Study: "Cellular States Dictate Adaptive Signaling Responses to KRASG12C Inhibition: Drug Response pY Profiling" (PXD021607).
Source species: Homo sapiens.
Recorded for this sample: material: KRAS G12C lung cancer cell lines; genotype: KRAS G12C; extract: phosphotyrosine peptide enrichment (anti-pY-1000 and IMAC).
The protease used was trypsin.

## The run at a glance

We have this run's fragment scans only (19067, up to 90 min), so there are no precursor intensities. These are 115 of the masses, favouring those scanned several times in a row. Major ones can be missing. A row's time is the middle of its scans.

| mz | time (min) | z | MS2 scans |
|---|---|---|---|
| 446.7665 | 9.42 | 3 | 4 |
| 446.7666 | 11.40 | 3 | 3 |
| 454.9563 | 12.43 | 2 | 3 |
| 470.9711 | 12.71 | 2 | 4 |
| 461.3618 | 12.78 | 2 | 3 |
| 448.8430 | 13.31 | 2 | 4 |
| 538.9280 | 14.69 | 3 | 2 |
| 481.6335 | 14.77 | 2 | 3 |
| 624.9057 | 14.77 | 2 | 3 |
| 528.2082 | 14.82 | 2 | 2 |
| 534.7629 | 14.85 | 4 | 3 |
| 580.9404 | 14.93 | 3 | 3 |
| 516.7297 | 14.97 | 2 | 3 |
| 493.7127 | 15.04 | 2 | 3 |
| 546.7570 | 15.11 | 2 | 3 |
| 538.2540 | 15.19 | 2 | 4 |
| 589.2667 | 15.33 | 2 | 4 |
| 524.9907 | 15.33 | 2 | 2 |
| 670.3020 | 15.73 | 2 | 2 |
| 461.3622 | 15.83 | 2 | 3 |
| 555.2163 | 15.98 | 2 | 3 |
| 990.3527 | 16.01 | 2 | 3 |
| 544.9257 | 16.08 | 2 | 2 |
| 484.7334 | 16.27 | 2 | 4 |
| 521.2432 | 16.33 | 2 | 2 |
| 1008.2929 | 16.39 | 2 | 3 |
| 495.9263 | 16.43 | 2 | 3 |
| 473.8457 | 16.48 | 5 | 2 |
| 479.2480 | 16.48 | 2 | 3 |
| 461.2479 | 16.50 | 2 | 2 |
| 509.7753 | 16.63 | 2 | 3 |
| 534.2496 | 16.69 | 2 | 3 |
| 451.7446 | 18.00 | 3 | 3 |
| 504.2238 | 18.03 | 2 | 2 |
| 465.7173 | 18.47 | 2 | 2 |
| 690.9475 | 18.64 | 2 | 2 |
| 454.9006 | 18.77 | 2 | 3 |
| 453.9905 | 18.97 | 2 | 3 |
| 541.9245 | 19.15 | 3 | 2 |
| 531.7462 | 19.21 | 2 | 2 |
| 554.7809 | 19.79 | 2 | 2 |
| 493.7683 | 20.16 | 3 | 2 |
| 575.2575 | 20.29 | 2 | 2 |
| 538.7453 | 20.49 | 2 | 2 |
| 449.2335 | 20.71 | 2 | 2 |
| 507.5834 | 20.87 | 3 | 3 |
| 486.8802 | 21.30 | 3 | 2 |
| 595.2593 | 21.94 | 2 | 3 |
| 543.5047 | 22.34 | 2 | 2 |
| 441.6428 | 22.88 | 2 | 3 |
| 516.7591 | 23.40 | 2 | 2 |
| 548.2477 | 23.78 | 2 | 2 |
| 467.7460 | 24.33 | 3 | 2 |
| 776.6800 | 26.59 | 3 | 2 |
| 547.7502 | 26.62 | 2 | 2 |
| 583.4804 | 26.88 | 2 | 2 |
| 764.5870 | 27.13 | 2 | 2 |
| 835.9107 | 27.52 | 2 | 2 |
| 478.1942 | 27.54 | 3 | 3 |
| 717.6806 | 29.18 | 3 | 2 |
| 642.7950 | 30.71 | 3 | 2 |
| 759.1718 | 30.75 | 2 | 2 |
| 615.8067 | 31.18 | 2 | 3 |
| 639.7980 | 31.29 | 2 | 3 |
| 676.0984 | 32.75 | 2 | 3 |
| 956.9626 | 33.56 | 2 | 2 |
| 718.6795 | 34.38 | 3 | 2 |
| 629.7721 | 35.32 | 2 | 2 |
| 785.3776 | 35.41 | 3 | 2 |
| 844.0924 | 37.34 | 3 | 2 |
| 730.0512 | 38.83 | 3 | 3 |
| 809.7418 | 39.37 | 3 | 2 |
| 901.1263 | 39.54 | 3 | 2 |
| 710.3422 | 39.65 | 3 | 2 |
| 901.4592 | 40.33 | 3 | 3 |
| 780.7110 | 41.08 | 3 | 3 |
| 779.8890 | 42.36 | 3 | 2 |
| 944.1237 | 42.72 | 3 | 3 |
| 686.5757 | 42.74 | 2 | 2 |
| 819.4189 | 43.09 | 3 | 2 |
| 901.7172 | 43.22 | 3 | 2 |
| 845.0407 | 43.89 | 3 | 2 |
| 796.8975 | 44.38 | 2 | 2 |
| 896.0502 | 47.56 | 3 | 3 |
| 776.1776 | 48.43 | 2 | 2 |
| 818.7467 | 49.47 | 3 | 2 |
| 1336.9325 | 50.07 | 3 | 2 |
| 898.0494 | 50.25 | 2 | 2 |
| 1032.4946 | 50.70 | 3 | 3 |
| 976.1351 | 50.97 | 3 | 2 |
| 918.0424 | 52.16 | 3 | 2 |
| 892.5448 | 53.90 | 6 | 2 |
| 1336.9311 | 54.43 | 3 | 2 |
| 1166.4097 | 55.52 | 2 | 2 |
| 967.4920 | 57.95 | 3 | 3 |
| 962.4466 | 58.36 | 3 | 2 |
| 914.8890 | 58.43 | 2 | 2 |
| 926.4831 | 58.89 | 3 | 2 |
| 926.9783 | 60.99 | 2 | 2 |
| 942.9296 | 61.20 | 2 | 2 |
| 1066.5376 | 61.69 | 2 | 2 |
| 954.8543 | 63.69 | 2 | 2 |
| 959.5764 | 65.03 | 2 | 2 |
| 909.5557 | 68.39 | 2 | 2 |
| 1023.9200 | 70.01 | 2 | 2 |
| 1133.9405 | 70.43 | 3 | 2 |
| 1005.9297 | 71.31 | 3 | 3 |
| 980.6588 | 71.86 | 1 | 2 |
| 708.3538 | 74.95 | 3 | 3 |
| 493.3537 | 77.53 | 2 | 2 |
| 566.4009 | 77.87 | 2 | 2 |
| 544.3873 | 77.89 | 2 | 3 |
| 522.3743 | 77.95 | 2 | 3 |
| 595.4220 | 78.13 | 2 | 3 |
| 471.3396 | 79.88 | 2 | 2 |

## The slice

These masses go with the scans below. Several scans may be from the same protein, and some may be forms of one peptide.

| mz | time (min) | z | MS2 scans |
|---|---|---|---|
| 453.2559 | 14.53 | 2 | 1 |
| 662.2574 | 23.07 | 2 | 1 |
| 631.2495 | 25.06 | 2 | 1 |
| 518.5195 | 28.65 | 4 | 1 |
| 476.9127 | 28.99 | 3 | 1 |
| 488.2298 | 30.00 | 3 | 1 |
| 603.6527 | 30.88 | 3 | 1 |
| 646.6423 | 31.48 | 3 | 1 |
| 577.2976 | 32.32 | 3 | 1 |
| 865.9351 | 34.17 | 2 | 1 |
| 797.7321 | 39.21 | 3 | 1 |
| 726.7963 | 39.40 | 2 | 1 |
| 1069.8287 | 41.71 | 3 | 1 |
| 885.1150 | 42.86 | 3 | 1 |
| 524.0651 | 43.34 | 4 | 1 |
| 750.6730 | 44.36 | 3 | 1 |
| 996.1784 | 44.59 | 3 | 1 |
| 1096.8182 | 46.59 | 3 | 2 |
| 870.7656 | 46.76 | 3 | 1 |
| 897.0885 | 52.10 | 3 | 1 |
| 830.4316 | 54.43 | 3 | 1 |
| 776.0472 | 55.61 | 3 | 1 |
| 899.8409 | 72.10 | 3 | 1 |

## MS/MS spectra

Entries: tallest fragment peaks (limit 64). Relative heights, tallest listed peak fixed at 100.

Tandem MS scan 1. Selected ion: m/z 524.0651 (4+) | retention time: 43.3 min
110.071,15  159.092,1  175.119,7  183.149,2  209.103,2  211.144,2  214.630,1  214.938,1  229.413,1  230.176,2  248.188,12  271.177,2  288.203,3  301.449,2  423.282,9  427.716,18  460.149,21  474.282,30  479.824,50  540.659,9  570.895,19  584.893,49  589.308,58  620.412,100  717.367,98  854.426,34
Ranked matches:
1) (+229.16)-QQAVLLK(+229.16)HQERER: uncertain, 60%
Source protein: Bromodomain adjacent to zinc finger domain protein 2B (BAZ2B, Q9UIF8), if the peptide is right
Peak assignments: 175.12: y1+ | 589.31: y4+ | 717.37: y5+ | 854.43: y6+ | 427.72: y6++ | 620.41: b7++ | 110.07: Imm-H

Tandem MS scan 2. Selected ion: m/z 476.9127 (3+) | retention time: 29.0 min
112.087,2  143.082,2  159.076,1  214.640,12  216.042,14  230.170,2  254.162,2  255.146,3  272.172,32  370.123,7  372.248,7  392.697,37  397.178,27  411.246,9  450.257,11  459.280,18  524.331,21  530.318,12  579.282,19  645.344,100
Ranked matches:
1) (+229.16)-AASADY(+79.97)LRPR: secure, 99%
Source protein: Eukaryotic translation initiation factor 4E transporter (EIF4ENIF1, Q9NRA8)
Peak assignments: 272.17: y2+ | 214.64: y3++ | 392.70: y5++ | 372.25: b2+ | 459.28: b3+ | 530.32: b4+ | 645.34: b5+ | 579.28: b8++ | 254.16: y2-H2O+ | 255.15: y2-NH3+ | 411.25: y3-NH3+ | 524.33: y4-NH3+ | 159.08: int AS | 112.09: Imm-R-NH3 | 216.04: Imm-Y(ph) | 230.17: cleaved tag

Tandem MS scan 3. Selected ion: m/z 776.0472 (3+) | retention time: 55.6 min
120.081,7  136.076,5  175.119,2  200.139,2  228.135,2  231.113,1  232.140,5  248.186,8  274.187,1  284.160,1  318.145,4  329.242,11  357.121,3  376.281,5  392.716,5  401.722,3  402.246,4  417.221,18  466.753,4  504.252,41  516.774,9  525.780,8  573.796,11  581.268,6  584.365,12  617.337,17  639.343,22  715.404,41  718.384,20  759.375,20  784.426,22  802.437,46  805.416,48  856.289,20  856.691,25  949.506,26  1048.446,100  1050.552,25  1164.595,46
Ranked matches:
1) (+229.16)-VPTGMSFTNIY(+79.97)STLSGQGR at M+1: secure, 99%
Source protein: Kin of IRRE-like protein 3 (KIRREL3, Q8IZU9)
Peak assignments: 175.12: y1+ | 232.14: y2+ | 417.22: y4+ | 504.25: y5+ | 617.34: y6+ | 718.38: y7+ | 805.42: y8+ | 1048.45: y9+ | 581.27: y10++ | 329.24: b1+ | 584.37: b4+ | 715.40: b5+ | 802.44: b6+ | 949.51: b7+ | 1050.55: b8+ | 1164.60: b9+ | 784.43: b6-H2O+ | 200.14: int NI-CO | 228.14: int NI | 357.12: int IY(+79.97) | 120.08: Imm-F | 136.08: Imm-Y

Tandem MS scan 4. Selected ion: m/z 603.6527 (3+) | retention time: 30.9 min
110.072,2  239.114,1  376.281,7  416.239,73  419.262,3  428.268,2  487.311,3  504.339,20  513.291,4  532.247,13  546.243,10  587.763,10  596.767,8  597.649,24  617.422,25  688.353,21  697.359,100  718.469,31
Ranked matches:
1) (+229.16)-ADPPY(+79.97)THTIQK(+229.16): secure, 98%
Source protein: Epidermal growth factor receptor kinase substrate 8 (EPS8, Q12929)
Peak assignments: 376.28: y1+ | 504.34: y2+ | 617.42: y3+ | 718.47: y4+ | 428.27: y5++ | 697.36: y9++ | 416.24: b2+ | 513.29: b3+ | 546.24: b7++ | 596.77: b8++ | 487.31: y2-NH3+ | 419.26: y5-H2O++ | 688.35: y9-H2O++ | 587.76: b8-H2O++ | 597.65: p-H2O+++ | 239.11: int TH | 110.07: Imm-H

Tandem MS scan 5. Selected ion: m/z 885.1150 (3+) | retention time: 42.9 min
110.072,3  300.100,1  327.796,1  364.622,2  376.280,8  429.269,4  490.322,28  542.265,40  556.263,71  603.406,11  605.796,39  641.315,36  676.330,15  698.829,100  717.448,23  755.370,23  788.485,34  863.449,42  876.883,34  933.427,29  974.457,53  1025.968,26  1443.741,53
Ranked matches:
1) (+229.16)-AGASC(+57.02)PSGGHVADIY(+79.97)LANINK(+229.16): secure, 99%
Source protein: SLIT-ROBO Rho GTPase-activating protein 2 (SRGAP2, O75044)
Peak assignments: 376.28: y1+ | 490.32: y2+ | 603.41: y3+ | 717.45: y4+ | 788.49: y5+ | 1443.74: y10+ | 429.27: b3+ | 676.33: b5+ | 974.46: b9+ | 556.26: b10++ | 605.80: b11++ | 641.32: b12++ | 698.83: b13++ | 755.37: b14++ | 876.88: b15++ | 933.43: b16++ | 1025.97: b18++ | 110.07: Imm-H

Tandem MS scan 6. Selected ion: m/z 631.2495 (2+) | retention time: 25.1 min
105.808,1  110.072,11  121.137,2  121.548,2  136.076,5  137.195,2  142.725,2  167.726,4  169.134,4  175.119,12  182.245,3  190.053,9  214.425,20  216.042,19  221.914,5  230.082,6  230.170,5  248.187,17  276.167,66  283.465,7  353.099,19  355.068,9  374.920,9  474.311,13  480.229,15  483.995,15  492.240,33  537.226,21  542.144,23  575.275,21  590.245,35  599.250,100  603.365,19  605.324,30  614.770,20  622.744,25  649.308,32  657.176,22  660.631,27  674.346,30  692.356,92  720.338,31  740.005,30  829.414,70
Ranked matches:
1) (+42.01)-M(+15.99)Y(+79.97)HSLSETR: secure, 99%
Source protein: TBC1 domain family member 5 (TBC1D5, Q92609)
Peak assignments: 175.12: y1+ | 276.17: y2+ | 492.24: y4+ | 605.32: y5+ | 692.36: y6+ | 829.41: y7+ | 190.05: b1+ | 657.18: b4+ | 674.35: y6-H2O+ | 542.14: a3+ | 599.25: p-CH4SO++ | 110.07: Imm-H | 136.08: Imm-Y | 216.04: Imm-Y(ph)

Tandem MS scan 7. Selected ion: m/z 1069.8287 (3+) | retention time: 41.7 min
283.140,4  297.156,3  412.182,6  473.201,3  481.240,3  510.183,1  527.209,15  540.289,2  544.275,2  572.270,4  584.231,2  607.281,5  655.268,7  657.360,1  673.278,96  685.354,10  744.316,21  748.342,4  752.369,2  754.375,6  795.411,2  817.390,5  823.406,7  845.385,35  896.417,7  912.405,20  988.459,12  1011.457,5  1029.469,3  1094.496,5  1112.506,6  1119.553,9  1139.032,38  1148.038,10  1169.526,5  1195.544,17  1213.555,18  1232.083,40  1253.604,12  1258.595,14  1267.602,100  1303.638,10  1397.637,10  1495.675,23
Ranked matches:
1) (+229.16)-Y(+79.97)VLC(+57.02)PSTTPSPAQPADRGSPAAPGQEDGA at M+1: probable, 90%
Source protein: Tyrosine-protein kinase receptor UFO (AXL, P30530)
Peak assignments: 673.28: y7+ | 744.32: y8+ | 912.41: y10+ | 1495.68: y16+ | 748.34: y16++ | 896.42: y19++ | 988.46: y21++ | 473.20: b1+ | 572.27: b2+ | 685.35: b3+ | 845.39: b4+ | 1029.47: b6+ | 1148.04: b19++ | 1232.08: b21++ | 1267.60: b22++ | 655.27: y7-H2O+ | 1195.54: y13-NH3+ | 1011.46: b6-H2O+ | 1112.51: b7-H2O+ | 1213.56: b8-H2O+ | 1397.64: b10-H2O+ | 1139.03: b19-H2O++ | 1258.60: b22-H2O++ | 544.28: a2+ | 657.36: a3+ | 817.39: a4+ | 283.14: int PGQ | 297.16: int PAQ | 412.18: int QPAD | 481.24: int PSPAQ | 527.21: int PGQED | 584.23: int PGQEDG

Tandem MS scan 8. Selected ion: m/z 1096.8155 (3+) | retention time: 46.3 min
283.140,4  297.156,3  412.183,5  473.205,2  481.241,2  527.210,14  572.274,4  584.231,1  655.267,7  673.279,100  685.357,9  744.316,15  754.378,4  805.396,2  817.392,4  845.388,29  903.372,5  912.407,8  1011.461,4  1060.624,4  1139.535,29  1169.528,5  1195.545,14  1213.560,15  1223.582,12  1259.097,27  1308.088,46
Ranked matches:
1) (+229.16)-Y(+79.97)VLC(+57.02)PS(+79.97)TTPSPAQ(+0.98)PADRGSPAAPGQEDGA at M+1: probable, 90%
Source protein: Tyrosine-protein kinase receptor UFO (AXL, P30530)
Peak assignments: 673.28: y7+ | 744.32: y8+ | 912.41: y10+ | 473.21: b1+ | 572.27: b2+ | 685.36: b3+ | 845.39: b4+ | 1308.09: b22++ | 655.27: y7-H2O+ | 1195.55: y13-NH3+ | 1011.46: b6-H3PO4+ | 1213.56: b8-H3PO4+ | 1139.54: b19-H3PO4++ | 1223.58: b21-H3PO4++ | 1259.10: b22-H3PO4++ | 817.39: a4+ | 283.14: int PGQ | 297.16: int AAPG | 412.18: int PGQE | 527.21: int PGQED | 584.23: int PGQEDG

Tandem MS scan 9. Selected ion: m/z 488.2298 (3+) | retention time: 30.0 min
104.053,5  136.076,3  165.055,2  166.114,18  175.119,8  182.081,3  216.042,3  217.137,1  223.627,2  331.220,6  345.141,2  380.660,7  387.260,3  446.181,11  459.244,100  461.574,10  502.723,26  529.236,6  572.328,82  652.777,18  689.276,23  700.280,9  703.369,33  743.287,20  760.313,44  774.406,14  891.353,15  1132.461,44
Ranked matches:
1) (+229.16)-GGDLMAY(+79.97)DRR: secure, 99%
Source protein: Heterogeneous nuclear ribonucleoprotein K (HNRNPK, P61978)
Peak assignments: 175.12: y1+ | 331.22: y2+ | 166.11: y2++ | 223.63: y3++ | 689.28: y4+ | 345.14: y4++ | 760.31: y5+ | 380.66: y5++ | 891.35: y6+ | 446.18: y6++ | 502.72: y7++ | 459.24: b3+ | 572.33: b4+ | 703.37: b5+ | 774.41: b6+ | 1132.46: b8+ | 743.29: y5-NH3+ | 104.05: Imm-M | 136.08: Imm-Y | 216.04: Imm-Y(ph)

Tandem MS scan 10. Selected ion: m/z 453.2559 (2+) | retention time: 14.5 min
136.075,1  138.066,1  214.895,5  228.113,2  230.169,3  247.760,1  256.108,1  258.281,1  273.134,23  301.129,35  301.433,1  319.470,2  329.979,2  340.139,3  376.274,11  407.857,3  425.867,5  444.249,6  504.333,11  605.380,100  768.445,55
Ranked matches: unassigned

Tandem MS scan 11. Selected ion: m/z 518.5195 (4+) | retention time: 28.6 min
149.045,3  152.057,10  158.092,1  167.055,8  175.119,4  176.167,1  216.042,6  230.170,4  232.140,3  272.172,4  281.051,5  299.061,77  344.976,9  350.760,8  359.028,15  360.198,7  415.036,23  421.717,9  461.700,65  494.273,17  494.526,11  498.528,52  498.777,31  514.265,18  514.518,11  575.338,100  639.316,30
Ranked matches:
1) (+229.16)-K(+229.16)IYNGDY(+79.97)YRQGR: uncertain, 55%
2) (+229.16)-K(+229.16)IYNGDYY(+79.97)RQGR: outside chance, 30%
Too few site-determining ions to place the modification firmly.
Source protein: Tyrosine-protein kinase receptor UFO (AXL, P30530)
Peak assignments (first sequence): 175.12: y1+ | 232.14: y2+ | 360.20: y3+ | 461.70: y6++ | 350.76: b2++ | 575.34: b6++ | 158.09: y1-NH3+ | 514.27: p-NH3++++ | 216.04: Imm-Y(ph) | 230.17: cleaved tag | 514.52: p-NH3++++ 13C

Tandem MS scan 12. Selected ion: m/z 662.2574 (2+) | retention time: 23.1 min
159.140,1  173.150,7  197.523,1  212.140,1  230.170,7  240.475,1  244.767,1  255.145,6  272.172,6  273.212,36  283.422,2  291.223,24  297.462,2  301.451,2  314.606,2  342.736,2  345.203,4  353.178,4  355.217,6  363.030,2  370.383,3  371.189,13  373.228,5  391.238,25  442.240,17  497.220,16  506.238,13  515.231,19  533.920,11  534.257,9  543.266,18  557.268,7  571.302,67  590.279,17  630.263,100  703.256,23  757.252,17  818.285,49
Ranked matches:
1) (+229.16)-DY(+79.97)DDM(+15.99)SPR: probable, 90%
Source protein: Heterogeneous nuclear ribonucleoprotein K (HNRNPK, P61978)
Peak assignments: 272.17: y2+ | 506.24: y4+ | 345.20: b1+ | 703.26: b3+ | 818.29: b4+ | 255.15: y2-NH3+ | 442.24: y4-CH4SO+ | 557.27: y5-CH4SO+ | 630.26: p-CH4SO++ | 230.17: cleaved tag

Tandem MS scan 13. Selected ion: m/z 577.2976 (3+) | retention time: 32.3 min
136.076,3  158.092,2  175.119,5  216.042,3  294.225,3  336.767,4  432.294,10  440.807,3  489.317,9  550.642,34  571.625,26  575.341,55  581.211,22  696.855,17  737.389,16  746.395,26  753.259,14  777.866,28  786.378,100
Ranked matches:
1) (+229.16)-K(+229.16)IYNGDY(+79.97)YR: favoured, 75%
2) (+229.16)-K(+229.16)IYNGDYY(+79.97)R: outside chance, 25%
Too few site-determining ions to place the modification firmly.
Source protein: Tyrosine-protein kinase receptor UFO (AXL, P30530)
Peak assignments (first sequence): 175.12: y1+ | 581.21: y3+ | 753.26: y5+ | 432.29: b3++ | 489.32: b4++ | 575.34: b6++ | 696.86: b7++ | 158.09: y1-NH3+ | 571.63: p-NH3+++ | 136.08: Imm-Y | 216.04: Imm-Y(ph)

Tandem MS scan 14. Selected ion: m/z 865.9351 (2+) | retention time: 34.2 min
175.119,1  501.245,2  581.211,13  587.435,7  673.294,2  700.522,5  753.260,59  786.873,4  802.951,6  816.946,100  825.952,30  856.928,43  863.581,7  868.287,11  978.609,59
Ranked matches:
1) (+229.16)-K(+229.16)IYN(+0.98)GDY(+79.97)YR: uncertain, 55%
Source protein: Tyrosine-protein kinase receptor UFO (AXL, P30530), if the peptide is right
Peak assignments: 175.12: y1+ | 581.21: y3+ | 753.26: y5+ | 868.29: y6+ | 587.44: b1+ | 700.52: b2+ | 863.58: b3+ | 978.61: b4+ | 816.95: p-H3PO4++ | 856.93: p-H2O++

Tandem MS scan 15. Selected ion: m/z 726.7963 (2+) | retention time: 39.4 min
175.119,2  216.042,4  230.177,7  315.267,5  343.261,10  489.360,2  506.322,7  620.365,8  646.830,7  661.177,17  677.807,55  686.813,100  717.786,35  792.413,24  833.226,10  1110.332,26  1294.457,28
Ranked matches:
1) (+229.16)-IYNGDY(+79.97)Y(+79.97)R: secure, 99%
Source protein: Tyrosine-protein kinase receptor UFO (AXL, P30530)
Peak assignments: 175.12: y1+ | 661.18: y3+ | 833.23: y5+ | 1110.33: y7+ | 343.26: b1+ | 506.32: b2+ | 620.37: b3+ | 792.41: b5+ | 677.81: p-H3PO4++ | 717.79: p-H2O++ | 216.04: Imm-Y(ph)

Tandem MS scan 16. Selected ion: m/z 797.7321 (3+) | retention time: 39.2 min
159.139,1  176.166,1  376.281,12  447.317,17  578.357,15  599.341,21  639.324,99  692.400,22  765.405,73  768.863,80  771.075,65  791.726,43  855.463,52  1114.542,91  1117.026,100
Ranked matches:
1) (+229.16)-GQK(+229.16)Y(+79.97)FDSGDYNMAK(+229.16): probable, 90%
Source protein: Alpha-endosulfine (ENSA, O43768) (or a close relative)
Peak assignments: 376.28: y1+ | 447.32: y2+ | 578.36: y3+ | 692.40: y4+ | 855.46: y5+ | 1114.54: y8+ | 639.32: b6++ | 768.86: b9++ | 791.73: p-H2O+++

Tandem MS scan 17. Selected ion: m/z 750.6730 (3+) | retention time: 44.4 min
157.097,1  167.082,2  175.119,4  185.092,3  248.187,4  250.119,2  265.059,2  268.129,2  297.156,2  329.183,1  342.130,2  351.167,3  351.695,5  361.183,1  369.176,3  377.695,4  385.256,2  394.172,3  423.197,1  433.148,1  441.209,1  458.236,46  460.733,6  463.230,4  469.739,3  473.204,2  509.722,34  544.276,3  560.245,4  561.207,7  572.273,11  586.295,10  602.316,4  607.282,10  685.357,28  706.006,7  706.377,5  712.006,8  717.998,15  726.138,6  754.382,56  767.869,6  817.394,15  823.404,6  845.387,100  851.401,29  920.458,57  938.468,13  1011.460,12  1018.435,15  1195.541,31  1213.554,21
Ranked matches:
1) (+229.16)-Y(+79.97)VLC(+57.02)PSTTPS(+79.97)PAQPADR at M+1: probable, 95%
Source protein: Tyrosine-protein kinase receptor UFO (AXL, P30530)
Peak assignments: 175.12: y1+ | 361.18: y3+ | 458.24: y4+ | 586.30: y5+ | 754.38: y7+ | 377.70: y7++ | 1018.44: y9+ | 509.72: y9++ | 560.25: y10++ | 473.20: b1+ | 572.27: b2+ | 685.36: b3+ | 845.39: b4+ | 441.21: y4-NH3+ | 823.40: y8-H3PO4+ | 920.46: y9-H3PO4+ | 460.73: y9-H3PO4++ | 1011.46: b6-H2O+ | 1213.55: b8-H2O+ | 544.28: a2+ | 817.39: a4+ | 157.10: int PS-CO | 167.08: int PS-H2O | 185.09: int PS | 265.06: int PS(+79.97) | 297.16: int PAQ | 433.15: int PS(+79.97)PA | 561.21: int PS(+79.97)PAQ

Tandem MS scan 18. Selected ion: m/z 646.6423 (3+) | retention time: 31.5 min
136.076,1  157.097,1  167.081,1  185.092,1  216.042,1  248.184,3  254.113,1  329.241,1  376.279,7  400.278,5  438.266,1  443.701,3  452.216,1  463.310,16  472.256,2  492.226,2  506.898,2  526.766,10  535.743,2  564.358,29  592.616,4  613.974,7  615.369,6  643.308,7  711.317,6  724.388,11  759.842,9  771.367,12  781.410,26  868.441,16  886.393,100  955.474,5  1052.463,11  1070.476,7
Ranked matches:
1) (+229.16)-VAY(+79.97)QDPSSGC(+57.02)TSK(+229.16): secure, 99%
Source protein: Ras and Rab interactor 1 (RIN1, Q13671)
Peak assignments: 376.28: y1+ | 463.31: y2+ | 564.36: y3+ | 724.39: y4+ | 781.41: y5+ | 868.44: y6+ | 955.47: y7+ | 526.77: y8++ | 329.24: b1+ | 400.28: b2+ | 643.31: b3+ | 771.37: b4+ | 886.39: b5+ | 1070.48: b7+ | 1052.46: b7-H2O+ | 157.10: int PS-CO | 167.08: int PS-H2O | 185.09: int PS | 136.08: Imm-Y | 216.04: Imm-Y(ph)

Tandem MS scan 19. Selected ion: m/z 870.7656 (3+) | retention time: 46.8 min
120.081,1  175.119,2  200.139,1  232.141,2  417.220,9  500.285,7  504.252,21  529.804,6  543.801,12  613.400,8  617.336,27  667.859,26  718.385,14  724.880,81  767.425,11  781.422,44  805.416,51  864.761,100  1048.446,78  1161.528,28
Ranked matches:
1) (+229.16)-QRVPTGMSFTNIY(+79.97)STLSGQGR at M+1: secure, 98%
Source protein: Kin of IRRE-like protein 3 (KIRREL3, Q8IZU9)
Peak assignments: 175.12: y1+ | 232.14: y2+ | 417.22: y4+ | 504.25: y5+ | 617.34: y6+ | 718.39: y7+ | 805.42: y8+ | 1048.45: y9+ | 1161.53: y10+ | 613.40: b3+ | 500.29: b7++ | 543.80: b8++ | 667.86: b10++ | 724.88: b11++ | 781.42: b12++ | 864.76: p-NH3+++ | 120.08: Imm-F

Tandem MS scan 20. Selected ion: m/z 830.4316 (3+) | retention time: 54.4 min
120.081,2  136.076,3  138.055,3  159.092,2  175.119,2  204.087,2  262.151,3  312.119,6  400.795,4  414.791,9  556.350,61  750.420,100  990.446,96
Ranked matches:
1) (+229.16)-LK(+229.16)QPADC(+57.02)LDGLY(+79.97)ALMSR: probable, 90%
Source protein: Tyrosine-protein kinase receptor UFO (AXL, P30530)
Peak assignments: 175.12: y1+ | 262.15: y2+ | 990.45: y8+ | 414.79: b3++ | 556.35: b6++ | 750.42: b9++ | 136.08: Imm-Y

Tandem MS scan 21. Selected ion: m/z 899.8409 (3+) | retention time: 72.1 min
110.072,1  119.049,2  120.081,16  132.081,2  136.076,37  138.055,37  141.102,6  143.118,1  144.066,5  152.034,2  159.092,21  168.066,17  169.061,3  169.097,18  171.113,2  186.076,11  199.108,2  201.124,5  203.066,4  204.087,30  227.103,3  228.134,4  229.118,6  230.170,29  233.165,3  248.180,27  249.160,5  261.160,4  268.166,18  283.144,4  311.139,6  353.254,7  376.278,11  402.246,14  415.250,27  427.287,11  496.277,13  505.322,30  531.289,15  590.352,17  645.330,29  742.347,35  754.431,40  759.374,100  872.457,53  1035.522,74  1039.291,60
Ranked matches: none found

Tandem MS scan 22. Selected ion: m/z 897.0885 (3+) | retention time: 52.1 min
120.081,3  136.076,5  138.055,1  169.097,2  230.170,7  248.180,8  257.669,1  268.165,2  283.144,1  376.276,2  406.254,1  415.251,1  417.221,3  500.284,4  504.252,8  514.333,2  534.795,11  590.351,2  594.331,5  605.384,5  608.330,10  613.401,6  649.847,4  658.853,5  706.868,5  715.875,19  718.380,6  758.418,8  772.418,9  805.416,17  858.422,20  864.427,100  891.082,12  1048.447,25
Ranked matches:
1) (+229.16)-QRVPTGMS(+79.97)FTNIY(+79.97)STLSGQGR: probable, 95%
Source protein: Kin of IRRE-like protein 3 (KIRREL3, Q8IZU9)
Peak assignments: 417.22: y4+ | 504.25: y5+ | 718.38: y7+ | 805.42: y8+ | 1048.45: y9+ | 514.33: b2+ | 257.67: b2++ | 613.40: b3+ | 406.25: b5++ | 500.28: b7++ | 534.80: b8-H3PO4++ | 608.33: b9-H3PO4++ | 658.85: b10-H3PO4++ | 715.88: b11-H3PO4++ | 772.42: b12-H3PO4++ | 864.43: p-H3PO4+++ | 891.08: p-H2O+++ | 120.08: Imm-F | 136.08: Imm-Y | 230.17: cleaved tag

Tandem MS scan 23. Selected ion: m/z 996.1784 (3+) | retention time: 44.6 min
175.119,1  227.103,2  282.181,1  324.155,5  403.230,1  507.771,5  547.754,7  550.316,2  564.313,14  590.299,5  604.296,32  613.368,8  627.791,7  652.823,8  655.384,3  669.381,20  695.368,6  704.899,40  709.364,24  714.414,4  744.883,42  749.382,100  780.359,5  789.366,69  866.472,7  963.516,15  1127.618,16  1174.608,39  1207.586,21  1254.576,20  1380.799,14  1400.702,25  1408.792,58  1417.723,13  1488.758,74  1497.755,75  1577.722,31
Ranked matches:
1) (+229.16)-AGRHEY(+79.97)ALPLAPPEPEYATPIVER at M+1: probable, 90%
Source protein: Discoidin, CUB and LCCL domain-containing protein 1 (DCBLD1, Q8N8Z6)
Peak assignments: 175.12: y1+ | 403.23: y3+ | 613.37: y5+ | 714.41: y6+ | 1174.61: y10+ | 1400.70: y12+ | 1497.76: y13+ | 749.38: y13++ | 547.75: b7++ | 1207.59: b8+ | 604.30: b8++ | 652.82: b9++ | 1417.72: b10+ | 709.36: b10++ | 1488.76: b11+ | 744.88: b11++ | 227.10: int PE | 282.18: int ALP | 324.16: int PPE

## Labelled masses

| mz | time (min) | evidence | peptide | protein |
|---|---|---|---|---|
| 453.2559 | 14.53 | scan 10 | not assigned | - |
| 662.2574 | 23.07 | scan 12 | (+229.16)-DY(+79.97)DDM(+15.99)SPR | HNRNPK |
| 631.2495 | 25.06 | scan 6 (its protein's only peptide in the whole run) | (+42.01)-M(+15.99)Y(+79.97)HSLSETR | TBC1D5 (rests on one peptide) |
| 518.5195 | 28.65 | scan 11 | (+229.16)-K(+229.16)IYNGDY(+79.97)YRQGR (site uncertain) | AXL |
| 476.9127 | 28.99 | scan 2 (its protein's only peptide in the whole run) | (+229.16)-AASADY(+79.97)LRPR | EIF4ENIF1 (rests on one peptide) |
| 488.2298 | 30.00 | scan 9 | (+229.16)-GGDLMAY(+79.97)DRR | HNRNPK |
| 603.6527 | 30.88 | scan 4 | (+229.16)-ADPPY(+79.97)THTIQK(+229.16) | EPS8 |
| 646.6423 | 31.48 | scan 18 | (+229.16)-VAY(+79.97)QDPSSGC(+57.02)TSK(+229.16) | RIN1 |
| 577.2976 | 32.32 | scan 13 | (+229.16)-K(+229.16)IYNGDY(+79.97)YR (site uncertain) | AXL |
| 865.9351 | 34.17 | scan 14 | (+229.16)-K(+229.16)IYN(+0.98)GDY(+79.97)YR (uncertain) | AXL, if the peptide is right |
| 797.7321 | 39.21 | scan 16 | (+229.16)-GQK(+229.16)Y(+79.97)FDSGDYNMAK(+229.16) | ENSA (or a close relative) |
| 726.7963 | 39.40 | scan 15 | (+229.16)-IYNGDY(+79.97)Y(+79.97)R | AXL |
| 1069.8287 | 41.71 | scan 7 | (+229.16)-Y(+79.97)VLC(+57.02)PSTTPSPAQPADRGSPAAPGQEDGA at M+1 | AXL |
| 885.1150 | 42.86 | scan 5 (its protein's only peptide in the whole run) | (+229.16)-AGASC(+57.02)PSGGHVADIY(+79.97)LANINK(+229.16) | SRGAP2 (rests on one peptide) |
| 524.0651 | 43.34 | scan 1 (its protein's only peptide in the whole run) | (+229.16)-QQAVLLK(+229.16)HQERER (uncertain) | BAZ2B, if the peptide is right (rests on one peptide) |
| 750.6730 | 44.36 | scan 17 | (+229.16)-Y(+79.97)VLC(+57.02)PSTTPS(+79.97)PAQPADR at M+1 | AXL |
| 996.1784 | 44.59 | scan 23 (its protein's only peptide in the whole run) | (+229.16)-AGRHEY(+79.97)ALPLAPPEPEYATPIVER at M+1 | DCBLD1 (rests on one peptide) |
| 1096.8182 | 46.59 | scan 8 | (+229.16)-Y(+79.97)VLC(+57.02)PS(+79.97)TTPSPAQ(+0.98)PADRGSPAAPGQEDGA at M+1 | AXL |
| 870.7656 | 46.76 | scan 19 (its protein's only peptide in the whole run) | (+229.16)-QRVPTGMSFTNIY(+79.97)STLSGQGR at M+1 | KIRREL3 (rests on one peptide) |
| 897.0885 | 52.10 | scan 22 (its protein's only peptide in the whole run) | (+229.16)-QRVPTGMS(+79.97)FTNIY(+79.97)STLSGQGR | KIRREL3 (rests on one peptide) |
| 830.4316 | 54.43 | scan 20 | (+229.16)-LK(+229.16)QPADC(+57.02)LDGLY(+79.97)ALMSR | AXL |
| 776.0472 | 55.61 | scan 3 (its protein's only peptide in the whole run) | (+229.16)-VPTGMSFTNIY(+79.97)STLSGQGR at M+1 | KIRREL3 (rests on one peptide) |
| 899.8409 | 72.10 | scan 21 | not assigned | - |

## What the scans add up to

- Scans 3, 19 and 22: 2 peptides of Kin of IRRE-like protein 3 (KIRREL3, Q8IZU9). These scans cover residues 667-687 of its 778 residues.
- Scans 7, 8, 11, 13, 15, 17 and 20: 6 peptides of Tyrosine-protein kinase receptor UFO (AXL, P30530). These scans cover residues 696-707, 768-784 and 866-894 of its 894 residues. Scan 14 may belong here too.
- Scans 9 and 12: 2 peptides of Heterogeneous nuclear ribonucleoprotein K (HNRNPK, P61978). These scans cover residues 279-286 and 317-326 of its 463 residues.